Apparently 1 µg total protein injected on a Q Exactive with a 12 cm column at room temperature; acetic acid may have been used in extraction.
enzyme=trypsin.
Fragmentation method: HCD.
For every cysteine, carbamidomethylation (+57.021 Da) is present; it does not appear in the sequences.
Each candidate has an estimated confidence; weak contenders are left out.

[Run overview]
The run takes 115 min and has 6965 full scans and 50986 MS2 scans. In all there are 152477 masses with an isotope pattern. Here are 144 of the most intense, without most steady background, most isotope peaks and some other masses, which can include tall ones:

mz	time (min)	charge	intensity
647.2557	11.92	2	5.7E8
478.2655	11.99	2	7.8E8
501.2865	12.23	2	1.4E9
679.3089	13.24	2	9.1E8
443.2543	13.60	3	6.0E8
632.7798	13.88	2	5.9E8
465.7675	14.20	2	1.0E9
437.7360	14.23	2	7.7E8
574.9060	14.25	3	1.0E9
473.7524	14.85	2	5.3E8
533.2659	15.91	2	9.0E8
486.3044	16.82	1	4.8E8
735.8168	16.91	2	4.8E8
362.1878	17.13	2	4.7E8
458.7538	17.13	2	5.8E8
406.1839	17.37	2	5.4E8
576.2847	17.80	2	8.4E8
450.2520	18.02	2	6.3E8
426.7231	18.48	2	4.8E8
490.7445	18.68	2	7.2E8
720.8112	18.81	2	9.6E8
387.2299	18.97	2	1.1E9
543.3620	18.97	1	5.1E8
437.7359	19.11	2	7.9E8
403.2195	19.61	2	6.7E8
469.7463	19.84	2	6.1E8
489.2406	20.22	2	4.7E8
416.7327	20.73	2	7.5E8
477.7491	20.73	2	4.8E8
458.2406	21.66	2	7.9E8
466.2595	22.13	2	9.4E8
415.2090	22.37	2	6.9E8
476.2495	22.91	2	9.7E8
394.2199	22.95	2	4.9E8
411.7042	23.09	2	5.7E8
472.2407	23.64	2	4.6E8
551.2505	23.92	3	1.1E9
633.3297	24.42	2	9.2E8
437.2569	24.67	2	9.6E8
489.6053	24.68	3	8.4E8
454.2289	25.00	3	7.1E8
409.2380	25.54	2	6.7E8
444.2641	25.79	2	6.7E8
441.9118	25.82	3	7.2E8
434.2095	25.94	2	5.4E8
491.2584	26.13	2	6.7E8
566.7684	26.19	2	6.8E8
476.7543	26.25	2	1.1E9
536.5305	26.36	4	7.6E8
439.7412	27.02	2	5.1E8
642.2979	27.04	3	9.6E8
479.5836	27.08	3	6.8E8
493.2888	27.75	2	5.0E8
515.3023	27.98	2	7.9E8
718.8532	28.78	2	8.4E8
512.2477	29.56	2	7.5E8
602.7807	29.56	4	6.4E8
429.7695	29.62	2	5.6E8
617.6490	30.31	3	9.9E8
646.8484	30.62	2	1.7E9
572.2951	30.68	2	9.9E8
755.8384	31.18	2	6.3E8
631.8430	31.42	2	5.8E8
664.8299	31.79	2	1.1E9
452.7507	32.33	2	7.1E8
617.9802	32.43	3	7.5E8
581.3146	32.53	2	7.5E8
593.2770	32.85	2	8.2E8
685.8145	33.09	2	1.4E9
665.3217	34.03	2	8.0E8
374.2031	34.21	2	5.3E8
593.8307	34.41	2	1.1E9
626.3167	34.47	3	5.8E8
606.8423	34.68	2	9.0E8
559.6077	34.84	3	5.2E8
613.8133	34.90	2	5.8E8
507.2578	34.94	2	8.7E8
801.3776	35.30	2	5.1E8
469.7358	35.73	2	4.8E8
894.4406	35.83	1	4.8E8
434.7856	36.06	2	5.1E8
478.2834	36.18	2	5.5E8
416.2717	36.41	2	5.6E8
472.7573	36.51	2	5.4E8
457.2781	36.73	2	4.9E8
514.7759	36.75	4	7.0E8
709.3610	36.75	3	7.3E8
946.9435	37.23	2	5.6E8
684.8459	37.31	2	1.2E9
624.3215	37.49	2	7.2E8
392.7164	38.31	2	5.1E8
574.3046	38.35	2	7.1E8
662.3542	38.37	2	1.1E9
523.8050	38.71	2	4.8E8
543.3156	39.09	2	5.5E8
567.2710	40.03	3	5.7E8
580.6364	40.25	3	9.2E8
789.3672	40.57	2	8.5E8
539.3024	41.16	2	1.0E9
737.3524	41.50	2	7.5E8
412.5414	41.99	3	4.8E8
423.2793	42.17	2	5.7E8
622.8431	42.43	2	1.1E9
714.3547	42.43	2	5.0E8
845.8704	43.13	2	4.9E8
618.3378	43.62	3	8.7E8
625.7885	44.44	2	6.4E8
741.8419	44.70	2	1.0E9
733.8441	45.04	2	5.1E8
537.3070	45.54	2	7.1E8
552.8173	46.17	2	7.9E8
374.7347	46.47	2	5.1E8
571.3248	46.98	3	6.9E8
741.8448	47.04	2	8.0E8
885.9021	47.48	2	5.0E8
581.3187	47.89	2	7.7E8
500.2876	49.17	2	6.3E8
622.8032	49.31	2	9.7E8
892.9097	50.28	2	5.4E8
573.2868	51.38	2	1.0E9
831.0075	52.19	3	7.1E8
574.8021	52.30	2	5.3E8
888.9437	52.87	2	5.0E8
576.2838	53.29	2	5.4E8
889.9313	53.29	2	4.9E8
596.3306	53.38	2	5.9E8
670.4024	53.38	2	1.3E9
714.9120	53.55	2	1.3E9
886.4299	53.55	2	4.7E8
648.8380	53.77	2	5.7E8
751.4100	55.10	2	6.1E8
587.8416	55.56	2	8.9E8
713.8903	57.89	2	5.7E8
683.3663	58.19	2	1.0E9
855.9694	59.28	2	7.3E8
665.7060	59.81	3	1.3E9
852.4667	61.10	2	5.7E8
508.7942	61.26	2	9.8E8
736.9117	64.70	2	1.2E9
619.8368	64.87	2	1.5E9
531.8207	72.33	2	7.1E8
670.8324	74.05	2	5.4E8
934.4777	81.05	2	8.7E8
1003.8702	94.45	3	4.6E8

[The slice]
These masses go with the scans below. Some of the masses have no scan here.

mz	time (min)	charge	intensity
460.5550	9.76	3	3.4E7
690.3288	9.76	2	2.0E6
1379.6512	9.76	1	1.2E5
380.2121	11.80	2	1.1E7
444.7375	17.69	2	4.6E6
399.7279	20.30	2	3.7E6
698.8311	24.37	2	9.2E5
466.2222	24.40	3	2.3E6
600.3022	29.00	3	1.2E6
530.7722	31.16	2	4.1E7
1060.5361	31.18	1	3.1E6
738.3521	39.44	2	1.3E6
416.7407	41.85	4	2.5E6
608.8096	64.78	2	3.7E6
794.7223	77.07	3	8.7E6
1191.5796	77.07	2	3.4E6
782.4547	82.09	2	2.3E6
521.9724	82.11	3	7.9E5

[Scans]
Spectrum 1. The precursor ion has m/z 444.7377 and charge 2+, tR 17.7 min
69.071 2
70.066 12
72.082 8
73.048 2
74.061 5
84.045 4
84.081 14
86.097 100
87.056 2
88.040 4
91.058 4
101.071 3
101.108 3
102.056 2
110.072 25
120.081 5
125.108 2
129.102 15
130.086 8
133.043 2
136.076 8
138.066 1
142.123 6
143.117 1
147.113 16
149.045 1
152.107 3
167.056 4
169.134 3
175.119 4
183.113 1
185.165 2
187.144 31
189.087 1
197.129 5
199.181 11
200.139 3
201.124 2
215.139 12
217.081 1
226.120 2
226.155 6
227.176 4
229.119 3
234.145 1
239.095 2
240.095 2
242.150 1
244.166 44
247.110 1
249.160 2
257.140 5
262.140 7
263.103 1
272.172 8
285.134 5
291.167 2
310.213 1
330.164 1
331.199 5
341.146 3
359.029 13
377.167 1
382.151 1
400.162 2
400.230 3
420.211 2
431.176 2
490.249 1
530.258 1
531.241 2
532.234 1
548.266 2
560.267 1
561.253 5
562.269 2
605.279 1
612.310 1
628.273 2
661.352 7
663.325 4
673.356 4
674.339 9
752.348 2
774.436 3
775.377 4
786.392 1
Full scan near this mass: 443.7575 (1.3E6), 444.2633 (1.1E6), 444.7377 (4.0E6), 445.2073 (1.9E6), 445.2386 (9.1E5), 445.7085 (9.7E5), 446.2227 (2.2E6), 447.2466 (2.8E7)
Assigned peaks: 86.10 -> Imm-L/I | 244.17 -> y2 | 187.14 -> a2 | 147.11 -> y1 | 129.10 -> y1-H2O | 84.08 -> Imm-K-NH3 | 215.14 -> b2 | 70.07 -> Imm-P | 674.34 -> y6 | 130.09 -> y1-NH3 | 226.16 -> y2-H2O | 74.06 -> Imm-T | 561.25 -> y5 | 197.13 -> b2-H2O | 88.04 -> Imm-D | 775.38 -> y7 | 229.12 -> int(ID) | 101.11 -> Imm-K | 431.18 -> int(IDSD) | 201.12 -> int(ID-CO) | 330.16 -> int(TID) | 310.21 -> b3-H2O
Rank 1: LTIDSDPK
Match confidence: confident, 98%
Apparently also in the isolation window: ILIQEGSK [z=2] - 227.18 -> b2 | 234.15 -> y2 | 291.17 -> y3 | 420.21 -> y4 | 548.27 -> y5 | 661.35 -> y6 | 774.44 -> y7

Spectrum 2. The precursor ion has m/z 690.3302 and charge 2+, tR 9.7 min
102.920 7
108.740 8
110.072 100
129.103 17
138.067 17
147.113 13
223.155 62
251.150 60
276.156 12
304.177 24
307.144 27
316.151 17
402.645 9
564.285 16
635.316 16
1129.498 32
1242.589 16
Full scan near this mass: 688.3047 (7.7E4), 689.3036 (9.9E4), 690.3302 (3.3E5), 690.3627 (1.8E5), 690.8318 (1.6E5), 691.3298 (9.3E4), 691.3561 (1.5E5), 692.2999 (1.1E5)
Assigned peaks: 110.07 -> Imm-H | 223.16 -> a2 | 251.15 -> b2 | 1129.50 -> y11 | 307.14 -> y2 | 304.18 -> b3-H2O | 129.10 -> y1-H2O | 564.29 -> y5 | 635.32 -> y6 | 1242.59 -> y12 | 147.11 -> y1
Rank 1: HLADGNHASGLCK
Match confidence: confident, 99%

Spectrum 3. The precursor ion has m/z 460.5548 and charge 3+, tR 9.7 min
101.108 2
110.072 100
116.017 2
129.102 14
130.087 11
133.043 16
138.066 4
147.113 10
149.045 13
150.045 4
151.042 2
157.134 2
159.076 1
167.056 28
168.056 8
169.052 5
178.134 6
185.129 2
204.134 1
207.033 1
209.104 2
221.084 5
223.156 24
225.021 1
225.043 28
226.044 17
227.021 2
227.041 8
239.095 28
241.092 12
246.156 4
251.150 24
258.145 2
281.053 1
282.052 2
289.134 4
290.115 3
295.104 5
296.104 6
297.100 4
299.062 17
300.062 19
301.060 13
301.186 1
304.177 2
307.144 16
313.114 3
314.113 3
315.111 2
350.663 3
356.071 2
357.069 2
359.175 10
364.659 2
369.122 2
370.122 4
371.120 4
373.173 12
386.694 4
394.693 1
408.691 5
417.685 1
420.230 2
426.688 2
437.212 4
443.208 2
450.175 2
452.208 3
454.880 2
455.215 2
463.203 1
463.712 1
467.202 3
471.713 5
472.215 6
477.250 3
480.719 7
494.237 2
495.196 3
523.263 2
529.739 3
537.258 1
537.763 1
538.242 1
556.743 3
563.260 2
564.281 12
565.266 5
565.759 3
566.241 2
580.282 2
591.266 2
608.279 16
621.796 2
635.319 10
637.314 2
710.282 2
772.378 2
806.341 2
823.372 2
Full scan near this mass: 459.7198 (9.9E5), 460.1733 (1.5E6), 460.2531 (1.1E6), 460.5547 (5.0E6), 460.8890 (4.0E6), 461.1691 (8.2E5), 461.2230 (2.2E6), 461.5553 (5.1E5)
Same neutral mass as scan 2, in a different charge state and at about the same time. Shared peaks include that scan's b2, y1, y2, y5 and y6.
Assigned peaks: 110.07 -> Imm-H | 223.16 -> a2 | 251.15 -> b2 | 133.04 -> Imm-C(cam) | 307.14 -> y2 | 608.28 -> b6 | 129.10 -> y1-H2O | 564.28 -> y5 | 373.17 -> b7²⁺ | 130.09 -> y1-NH3 | 147.11 -> y1 | 635.32 -> y6 | 480.72 -> b10²⁺ | 471.71 -> b10-H2O²⁺ | 408.69 -> b8²⁺ | 289.13 -> y2-H2O | 437.21 -> b4 | 386.69 -> y7²⁺ | 290.12 -> y2-NH3 | 452.21 -> b9²⁺ | 556.74 -> y11-NH3²⁺ | 477.25 -> y4 | 529.74 -> y10²⁺ | 580.28 -> a6 | 621.80 -> y12²⁺ | 772.38 -> y7 | 455.22 -> p-NH3³⁺ isotope | 494.24 -> b5 | 304.18 -> b3-H2O | 364.66 -> b7-NH3²⁺ | 454.88 -> p-NH3³⁺ | 157.13 -> int(LA-CO) | 101.11 -> Imm-K | 209.10 -> int(HA) | 185.13 -> int(LA) | 420.23 -> y3 | 258.15 -> int(SGL) | 537.76 -> b11²⁺ isotope | 159.08 -> int(AS) | 537.26 -> b11²⁺ | 463.71 -> y9-NH3²⁺
Rank 1: HLADGNHASGLCK
Match confidence: confident, 99%

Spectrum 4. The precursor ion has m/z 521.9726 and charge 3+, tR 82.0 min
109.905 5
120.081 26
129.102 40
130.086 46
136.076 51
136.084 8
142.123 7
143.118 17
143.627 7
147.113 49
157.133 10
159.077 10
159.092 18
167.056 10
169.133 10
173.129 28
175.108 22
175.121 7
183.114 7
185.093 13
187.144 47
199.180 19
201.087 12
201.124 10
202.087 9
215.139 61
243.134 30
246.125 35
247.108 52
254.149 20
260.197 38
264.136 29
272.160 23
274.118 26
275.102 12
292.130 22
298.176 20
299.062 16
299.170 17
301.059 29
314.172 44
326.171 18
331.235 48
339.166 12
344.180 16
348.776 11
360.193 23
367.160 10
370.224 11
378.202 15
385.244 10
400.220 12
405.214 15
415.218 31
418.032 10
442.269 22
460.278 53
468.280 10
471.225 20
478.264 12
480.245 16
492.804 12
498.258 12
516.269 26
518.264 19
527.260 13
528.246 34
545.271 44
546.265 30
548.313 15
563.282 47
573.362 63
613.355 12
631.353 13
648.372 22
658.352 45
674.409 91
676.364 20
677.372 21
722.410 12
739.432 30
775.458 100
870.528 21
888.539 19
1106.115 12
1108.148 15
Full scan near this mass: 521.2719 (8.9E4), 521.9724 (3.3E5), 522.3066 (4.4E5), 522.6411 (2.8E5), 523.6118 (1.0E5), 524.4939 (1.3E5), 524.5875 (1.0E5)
Assigned peaks: 775.46 -> y7 | 674.41 -> y6 | 573.36 -> y5 | 215.14 -> int(LT) | 460.28 -> y4 | 136.08 -> Imm-Y | 147.11 -> y1 | 331.24 -> y3 | 563.28 -> b5 | 187.14 -> int(LT-CO) | 130.09 -> y1-NH3 | 658.35 -> b6-H2O | 314.17 -> int(LEA) | 545.27 -> b5-H2O | 129.10 -> y1-H2O | 260.20 -> y2 | 415.22 -> int(TLEA) | 243.13 -> int(LE) | 264.14 -> a2 | 274.12 -> b2-H2O | 360.19 -> int(YLT-H2O) | 272.16 -> int(LTG) | 442.27 -> y4-H2O | 292.13 -> b2 | 648.37 -> a6 | 870.53 -> y8-H2O | 676.36 -> b6 | 254.15 -> int(LTG-H2O) | 888.54 -> y8 | 326.17 -> int(TLE-H2O) | 344.18 -> int(TLE) | 405.21 -> b3 | 378.20 -> int(YLT) | 275.10 -> b2-NH3 | 201.09 -> int(EA) | 492.80 -> y9-NH3²⁺ | 385.24 -> int(LTGL) | 159.08 -> int(TG)
Rank 1: QYLTGLLTTLEAIK
Match confidence: confident, 99%

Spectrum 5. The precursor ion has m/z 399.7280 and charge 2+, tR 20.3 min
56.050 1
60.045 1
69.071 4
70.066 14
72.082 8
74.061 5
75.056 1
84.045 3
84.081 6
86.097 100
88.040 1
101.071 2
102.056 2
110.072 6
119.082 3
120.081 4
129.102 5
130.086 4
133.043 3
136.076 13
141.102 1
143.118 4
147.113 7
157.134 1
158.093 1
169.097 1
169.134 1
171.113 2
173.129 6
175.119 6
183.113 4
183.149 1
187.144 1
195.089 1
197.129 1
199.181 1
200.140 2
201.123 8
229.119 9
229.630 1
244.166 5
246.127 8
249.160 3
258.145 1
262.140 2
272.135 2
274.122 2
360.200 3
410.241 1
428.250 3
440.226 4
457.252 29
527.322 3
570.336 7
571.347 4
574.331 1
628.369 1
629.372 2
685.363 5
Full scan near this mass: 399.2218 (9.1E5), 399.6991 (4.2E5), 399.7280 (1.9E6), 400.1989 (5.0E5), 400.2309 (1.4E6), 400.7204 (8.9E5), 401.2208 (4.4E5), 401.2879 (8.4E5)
Assigned peaks: 86.10 -> Imm-L/I | 457.25 -> y4 | 70.07 -> Imm-P | 229.12 -> b2 | 201.12 -> a2 | 570.34 -> y5 | 175.12 -> y1 | 685.36 -> y6 | 440.23 -> y4-NH3 | 360.20 -> y3 | 272.14 -> y2-NH3 | 169.10 -> int(PA) | 141.10 -> int(PA-CO) | 158.09 -> y1-NH3 | 88.04 -> Imm-D
Rank 1: IDIPANR
Match confidence: confident, 99%

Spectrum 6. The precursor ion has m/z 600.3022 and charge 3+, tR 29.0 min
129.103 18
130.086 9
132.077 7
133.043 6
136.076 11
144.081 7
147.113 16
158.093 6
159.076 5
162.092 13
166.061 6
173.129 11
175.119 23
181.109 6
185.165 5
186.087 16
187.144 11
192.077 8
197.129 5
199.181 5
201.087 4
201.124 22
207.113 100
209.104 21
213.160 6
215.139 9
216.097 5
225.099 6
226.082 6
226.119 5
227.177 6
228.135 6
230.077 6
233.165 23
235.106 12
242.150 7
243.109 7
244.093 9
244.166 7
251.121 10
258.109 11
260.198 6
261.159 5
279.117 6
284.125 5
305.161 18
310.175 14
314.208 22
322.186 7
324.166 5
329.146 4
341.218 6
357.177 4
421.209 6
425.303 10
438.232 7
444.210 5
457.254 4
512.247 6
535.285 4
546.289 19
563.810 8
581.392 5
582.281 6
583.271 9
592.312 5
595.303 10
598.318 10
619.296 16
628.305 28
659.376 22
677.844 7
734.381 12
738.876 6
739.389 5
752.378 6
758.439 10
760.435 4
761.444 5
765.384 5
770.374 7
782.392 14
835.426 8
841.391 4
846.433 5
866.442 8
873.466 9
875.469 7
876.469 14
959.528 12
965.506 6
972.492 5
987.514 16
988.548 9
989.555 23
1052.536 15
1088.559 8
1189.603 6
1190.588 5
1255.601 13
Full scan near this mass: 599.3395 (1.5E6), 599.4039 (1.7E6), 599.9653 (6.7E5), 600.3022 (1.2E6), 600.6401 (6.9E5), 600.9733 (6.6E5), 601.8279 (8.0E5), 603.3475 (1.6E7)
Assigned peaks: 207.11 -> a2 | 129.10 -> y1-H2O | 147.11 -> y1 | 1052.54 -> y9 | 310.18 -> y2 | 782.39 -> y14²⁺ | 734.38 -> y6-H2O | 235.11 -> b2 | 136.08 -> Imm-Y | 595.30 -> y10²⁺ | 130.09 -> y1-NH3 | 866.44 -> y7 | 438.23 -> y3 | 738.88 -> y13²⁺ | 421.21 -> y3-NH3 | 965.51 -> y8 | 1189.60 -> y10 | 324.17 -> int(SVH)
Rank 1: SFSTSVHSVNTNVQYK with an M+1 precursor
Match confidence: confident, 99%

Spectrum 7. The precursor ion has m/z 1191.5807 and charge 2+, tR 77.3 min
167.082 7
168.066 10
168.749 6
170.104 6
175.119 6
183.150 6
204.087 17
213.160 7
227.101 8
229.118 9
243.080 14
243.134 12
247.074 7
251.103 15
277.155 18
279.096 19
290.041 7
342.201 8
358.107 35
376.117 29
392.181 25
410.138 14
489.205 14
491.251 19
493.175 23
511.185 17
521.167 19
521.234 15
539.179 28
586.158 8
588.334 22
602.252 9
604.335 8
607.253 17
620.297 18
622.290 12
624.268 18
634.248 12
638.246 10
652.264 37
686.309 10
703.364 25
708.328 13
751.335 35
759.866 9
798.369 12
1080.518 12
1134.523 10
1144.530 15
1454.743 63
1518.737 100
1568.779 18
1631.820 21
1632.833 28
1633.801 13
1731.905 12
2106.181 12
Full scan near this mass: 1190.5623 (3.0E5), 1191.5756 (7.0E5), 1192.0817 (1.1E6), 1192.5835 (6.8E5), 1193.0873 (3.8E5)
Assigned peaks: 1518.74 -> y13 | 1454.74 -> y13-CH4SO | 652.26 -> b5 | 358.11 -> b3-H2O | 751.34 -> b6 | 376.12 -> b3 | 539.18 -> b4 | 1632.83 -> y14 isotope | 703.36 -> y6 | 392.18 -> int(DYI) | 588.33 -> y5 | 1631.82 -> y14 | 521.17 -> b4-H2O | 491.25 -> int(DYIV) | 624.27 -> a5 | 511.19 -> a4 | 243.08 -> b2-H2O | 410.14 -> int(MDY) | 634.25 -> b5-H2O | 759.87 -> y13²⁺ | 602.25 -> int(PIDM[+15.9949]E)
Rank 1: EMDYIVLPIDM[+15.9949]ETIDNVVEK
Match confidence: probable, 90%

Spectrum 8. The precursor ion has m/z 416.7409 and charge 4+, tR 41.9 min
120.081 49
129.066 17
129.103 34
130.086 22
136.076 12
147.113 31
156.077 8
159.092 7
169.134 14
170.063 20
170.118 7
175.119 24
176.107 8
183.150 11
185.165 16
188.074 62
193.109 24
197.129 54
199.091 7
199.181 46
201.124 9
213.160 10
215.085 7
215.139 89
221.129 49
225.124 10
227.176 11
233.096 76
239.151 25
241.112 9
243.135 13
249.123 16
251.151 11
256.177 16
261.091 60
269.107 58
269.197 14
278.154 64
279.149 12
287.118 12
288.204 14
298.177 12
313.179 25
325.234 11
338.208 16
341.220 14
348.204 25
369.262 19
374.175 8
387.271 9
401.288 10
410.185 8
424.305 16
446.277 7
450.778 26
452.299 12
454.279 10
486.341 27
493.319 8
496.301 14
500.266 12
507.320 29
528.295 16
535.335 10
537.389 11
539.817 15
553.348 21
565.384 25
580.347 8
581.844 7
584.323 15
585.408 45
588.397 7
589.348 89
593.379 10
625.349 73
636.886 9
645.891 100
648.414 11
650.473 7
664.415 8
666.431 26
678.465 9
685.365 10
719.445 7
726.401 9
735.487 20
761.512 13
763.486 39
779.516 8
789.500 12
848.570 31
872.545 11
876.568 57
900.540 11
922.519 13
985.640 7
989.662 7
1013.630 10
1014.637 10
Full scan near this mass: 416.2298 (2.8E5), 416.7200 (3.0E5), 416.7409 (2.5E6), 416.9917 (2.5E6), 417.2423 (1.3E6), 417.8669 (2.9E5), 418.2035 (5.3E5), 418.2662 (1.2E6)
Assigned peaks: 645.89 -> y11²⁺ | 589.35 -> y10²⁺ | 233.10 -> a2 | 625.35 -> y5 | 278.15 -> y2 | 261.09 -> b2 | 129.10 -> y1-H2O | 147.11 -> y1 | 313.18 -> y5²⁺ | 348.20 -> int(PIH) | 130.09 -> y1-NH3 | 369.26 -> int(IVR) | 528.30 -> y4 | 539.82 -> y9²⁺ | 922.52 -> y8 | 298.18 -> int(PVT) | 452.30 -> int(VRPV) | 454.28 -> int(RPVT) | 726.40 -> y6 | 636.89 -> y11-H2O²⁺ | 374.18 -> b3 | 580.35 -> y10-H2O²⁺
Rank 1: MEIIVRPVTPIHMK
Match confidence: confident, 99%

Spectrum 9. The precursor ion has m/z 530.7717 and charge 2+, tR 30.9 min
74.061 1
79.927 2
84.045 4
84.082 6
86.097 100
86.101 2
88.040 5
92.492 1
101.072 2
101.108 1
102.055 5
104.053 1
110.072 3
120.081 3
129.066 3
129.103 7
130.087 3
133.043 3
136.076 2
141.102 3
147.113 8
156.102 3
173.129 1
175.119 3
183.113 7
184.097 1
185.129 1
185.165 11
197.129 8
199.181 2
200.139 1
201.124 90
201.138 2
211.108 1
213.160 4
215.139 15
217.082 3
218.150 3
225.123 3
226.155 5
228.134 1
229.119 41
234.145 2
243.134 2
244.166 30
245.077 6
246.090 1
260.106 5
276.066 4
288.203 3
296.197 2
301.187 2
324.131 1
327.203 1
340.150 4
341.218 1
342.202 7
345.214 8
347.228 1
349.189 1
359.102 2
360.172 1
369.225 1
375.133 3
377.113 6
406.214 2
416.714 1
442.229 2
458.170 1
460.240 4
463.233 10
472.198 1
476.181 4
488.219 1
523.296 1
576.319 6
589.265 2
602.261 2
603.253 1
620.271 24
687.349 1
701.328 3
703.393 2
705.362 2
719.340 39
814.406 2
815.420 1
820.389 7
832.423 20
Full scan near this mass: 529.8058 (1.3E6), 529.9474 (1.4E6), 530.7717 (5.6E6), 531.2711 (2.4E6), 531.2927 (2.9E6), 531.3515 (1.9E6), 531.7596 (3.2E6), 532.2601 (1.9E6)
Assigned peaks: 86.10 -> Imm-L/I | 201.12 -> a2 | 229.12 -> b2 | 719.34 -> y6 | 244.17 -> y2 | 620.27 -> y5 | 832.42 -> y7 | 185.17 -> int(IV-CO) | 345.21 -> y3 | 147.11 -> y1 | 129.10 -> y1-H2O | 342.20 -> b3 | 377.11 -> int(CDT) | 84.08 -> Imm-K-NH3 | 226.16 -> y2-H2O | 260.11 -> int(VC) | 88.04 -> a1 | 276.07 -> int(CD) | 213.16 -> int(IV) | 476.18 -> int(VCDT) | 460.24 -> y4 | 130.09 -> y1-NH3 | 701.33 -> y6-H2O | 133.04 -> Imm-C(cam) | 375.13 -> int(VCD) | 217.08 -> int(DT) | 602.26 -> y5-H2O | 442.23 -> y4-H2O | 359.10 -> int(CDT-H2O) | 814.41 -> y7-H2O | 360.17 -> y6²⁺ | 74.06 -> Imm-T | 101.11 -> Imm-K | 211.11 -> b2-H2O | 488.22 -> int(IVCD) | 416.71 -> y7²⁺ | 327.20 -> y3-H2O
Rank 1: DLIVCDTPK
Match confidence: confident, 99%

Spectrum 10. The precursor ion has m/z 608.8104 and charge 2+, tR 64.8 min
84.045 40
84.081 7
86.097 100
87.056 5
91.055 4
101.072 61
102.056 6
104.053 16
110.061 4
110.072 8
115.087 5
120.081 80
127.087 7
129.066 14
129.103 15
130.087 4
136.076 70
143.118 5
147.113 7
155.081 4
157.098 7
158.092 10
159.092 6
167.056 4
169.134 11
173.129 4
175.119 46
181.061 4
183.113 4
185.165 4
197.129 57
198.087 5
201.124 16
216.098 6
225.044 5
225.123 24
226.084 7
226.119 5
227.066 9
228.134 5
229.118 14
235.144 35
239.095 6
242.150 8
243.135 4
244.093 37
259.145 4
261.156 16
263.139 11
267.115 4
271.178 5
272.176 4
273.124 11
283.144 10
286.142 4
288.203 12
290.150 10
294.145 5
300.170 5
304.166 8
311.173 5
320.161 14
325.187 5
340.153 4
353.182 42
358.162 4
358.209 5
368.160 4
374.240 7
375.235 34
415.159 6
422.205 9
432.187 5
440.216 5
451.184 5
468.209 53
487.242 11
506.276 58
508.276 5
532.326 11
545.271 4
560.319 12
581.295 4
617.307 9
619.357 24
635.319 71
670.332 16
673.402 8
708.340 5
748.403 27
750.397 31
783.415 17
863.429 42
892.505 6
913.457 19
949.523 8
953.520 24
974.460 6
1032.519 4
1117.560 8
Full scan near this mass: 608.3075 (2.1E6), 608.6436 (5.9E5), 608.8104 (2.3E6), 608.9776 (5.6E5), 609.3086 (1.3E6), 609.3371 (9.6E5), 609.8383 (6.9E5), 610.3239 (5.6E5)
Assigned peaks: 86.10 -> Imm-L/I | 120.08 -> Imm-F | 136.08 -> Imm-Y | 175.12 -> y1 | 750.40 -> y6 | 619.36 -> y5 | 913.46 -> y7 | 104.05 -> Imm-M | 129.10 -> a2 | 532.33 -> y4 | 158.09 -> y1-NH3 | 1117.56 -> y9 | 304.17 -> b3 | 157.10 -> b2 | 368.16 -> int(GFY)
Rank 1: VGFYMSPLFR
Match confidence: probable, 90%
Apparently also in the isolation window: YVGILGYFQR [z=2] - 263.14 -> b2 | 320.16 -> b3 | 670.33 -> y5 | 783.42 -> y6 | 953.52 -> y8

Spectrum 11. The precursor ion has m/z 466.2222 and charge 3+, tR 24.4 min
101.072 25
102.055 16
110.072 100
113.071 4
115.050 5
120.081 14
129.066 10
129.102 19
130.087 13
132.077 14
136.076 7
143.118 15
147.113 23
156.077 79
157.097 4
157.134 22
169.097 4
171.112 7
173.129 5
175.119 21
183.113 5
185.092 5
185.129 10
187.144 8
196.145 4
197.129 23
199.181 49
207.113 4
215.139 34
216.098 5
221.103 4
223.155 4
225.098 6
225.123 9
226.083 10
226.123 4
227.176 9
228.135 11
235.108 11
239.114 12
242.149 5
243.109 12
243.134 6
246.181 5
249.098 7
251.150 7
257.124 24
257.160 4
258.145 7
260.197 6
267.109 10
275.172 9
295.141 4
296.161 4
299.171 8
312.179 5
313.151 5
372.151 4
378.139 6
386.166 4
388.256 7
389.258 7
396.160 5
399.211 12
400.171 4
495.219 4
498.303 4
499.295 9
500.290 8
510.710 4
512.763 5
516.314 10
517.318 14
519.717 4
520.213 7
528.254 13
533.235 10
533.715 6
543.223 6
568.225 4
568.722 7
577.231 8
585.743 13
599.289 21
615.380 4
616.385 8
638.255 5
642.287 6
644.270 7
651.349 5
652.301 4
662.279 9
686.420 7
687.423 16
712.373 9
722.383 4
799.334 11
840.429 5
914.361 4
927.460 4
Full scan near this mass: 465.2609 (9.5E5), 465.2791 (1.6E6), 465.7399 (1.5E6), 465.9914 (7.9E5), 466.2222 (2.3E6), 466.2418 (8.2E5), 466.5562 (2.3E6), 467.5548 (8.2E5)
Assigned peaks: 110.07 -> Imm-H | 156.08 -> y1 | 199.18 -> a2 | 101.07 -> Imm-Q | 257.12 -> y2 | 102.06 -> Imm-E | 120.08 -> Imm-F | 585.74 -> y9²⁺ | 239.11 -> y2-H2O | 799.33 -> y6 | 129.07 -> y2²⁺ | 533.24 -> y4 | 227.18 -> b2 | 662.28 -> y5 | 577.23 -> y9-NH3²⁺ | 520.21 -> y8-NH3²⁺ | 644.27 -> y5-H2O | 642.29 -> y10²⁺ | 543.22 -> int(EHEF) | 400.17 -> y6²⁺ | 519.72 -> y8-H2O²⁺ | 386.17 -> y3 | 372.15 -> int(NQE)
Rank 1: LLNQEHEFETH
Match confidence: confident, 99%

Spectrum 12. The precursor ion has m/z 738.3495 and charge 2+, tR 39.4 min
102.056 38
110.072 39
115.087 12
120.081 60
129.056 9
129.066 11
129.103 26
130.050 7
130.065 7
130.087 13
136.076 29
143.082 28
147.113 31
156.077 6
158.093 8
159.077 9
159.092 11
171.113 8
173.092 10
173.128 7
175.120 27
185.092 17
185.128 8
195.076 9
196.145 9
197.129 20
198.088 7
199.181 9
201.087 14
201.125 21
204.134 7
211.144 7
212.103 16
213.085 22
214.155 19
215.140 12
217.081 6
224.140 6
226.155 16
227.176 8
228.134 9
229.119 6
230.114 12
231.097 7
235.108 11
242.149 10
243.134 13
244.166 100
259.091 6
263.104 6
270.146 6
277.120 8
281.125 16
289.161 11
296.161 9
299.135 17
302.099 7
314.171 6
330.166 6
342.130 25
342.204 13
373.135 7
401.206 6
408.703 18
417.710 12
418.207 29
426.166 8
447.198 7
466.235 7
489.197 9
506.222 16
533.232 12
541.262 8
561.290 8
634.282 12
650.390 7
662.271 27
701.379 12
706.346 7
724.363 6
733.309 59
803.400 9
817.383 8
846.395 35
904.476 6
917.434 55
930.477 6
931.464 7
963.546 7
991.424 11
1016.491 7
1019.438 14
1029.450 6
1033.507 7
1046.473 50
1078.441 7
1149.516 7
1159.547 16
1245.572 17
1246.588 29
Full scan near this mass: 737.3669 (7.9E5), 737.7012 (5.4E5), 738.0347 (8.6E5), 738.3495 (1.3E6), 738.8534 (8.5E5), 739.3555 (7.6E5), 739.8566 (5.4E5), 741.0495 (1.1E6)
Assigned peaks: 733.31 -> y6 | 917.43 -> y8 | 1046.47 -> y9 | 102.06 -> Imm-E | 846.40 -> y7 | 418.21 -> y3 | 1246.59 -> y11 | 143.08 -> b2 | 175.12 -> y1 | 662.27 -> y5 | 299.14 -> b4-H2O | 212.10 -> b3-H2O | 1159.55 -> y10 | 115.09 -> a2 | 230.11 -> b3 | 533.23 -> y4 | 289.16 -> y2 | 296.16 -> int(LEA-H2O) | 541.26 -> b6-H2O | 158.09 -> y1-NH3 | 1029.45 -> y9-NH3 | 401.21 -> int(SLEA) | 314.17 -> int(LEA) | 330.17 -> int(SLE)
Rank 1: AASSLEALAEDENR
Match confidence: probable, 90%

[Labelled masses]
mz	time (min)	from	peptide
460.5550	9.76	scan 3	HLADGNHASGLCK
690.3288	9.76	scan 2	HLADGNHASGLCK
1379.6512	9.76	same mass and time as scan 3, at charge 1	HLADGNHASGLCK
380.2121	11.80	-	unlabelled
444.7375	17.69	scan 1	LTIDSDPK
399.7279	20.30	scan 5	IDIPANR
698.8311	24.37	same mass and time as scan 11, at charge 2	LLNQEHEFETH
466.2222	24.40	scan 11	LLNQEHEFETH
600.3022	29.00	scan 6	SFSTSVHSVNTNVQYK with an M+1 precursor
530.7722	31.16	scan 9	DLIVCDTPK
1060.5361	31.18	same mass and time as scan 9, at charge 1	DLIVCDTPK
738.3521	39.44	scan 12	AASSLEALAEDENR
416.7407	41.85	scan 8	MEIIVRPVTPIHMK
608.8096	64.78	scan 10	VGFYMSPLFR
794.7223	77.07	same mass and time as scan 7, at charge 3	EMDYIVLPIDM[+15.9949]ETIDNVVEK
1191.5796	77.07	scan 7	EMDYIVLPIDM[+15.9949]ETIDNVVEK
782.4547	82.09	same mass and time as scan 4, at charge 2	QYLTGLLTTLEAIK
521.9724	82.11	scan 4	QYLTGLLTTLEAIK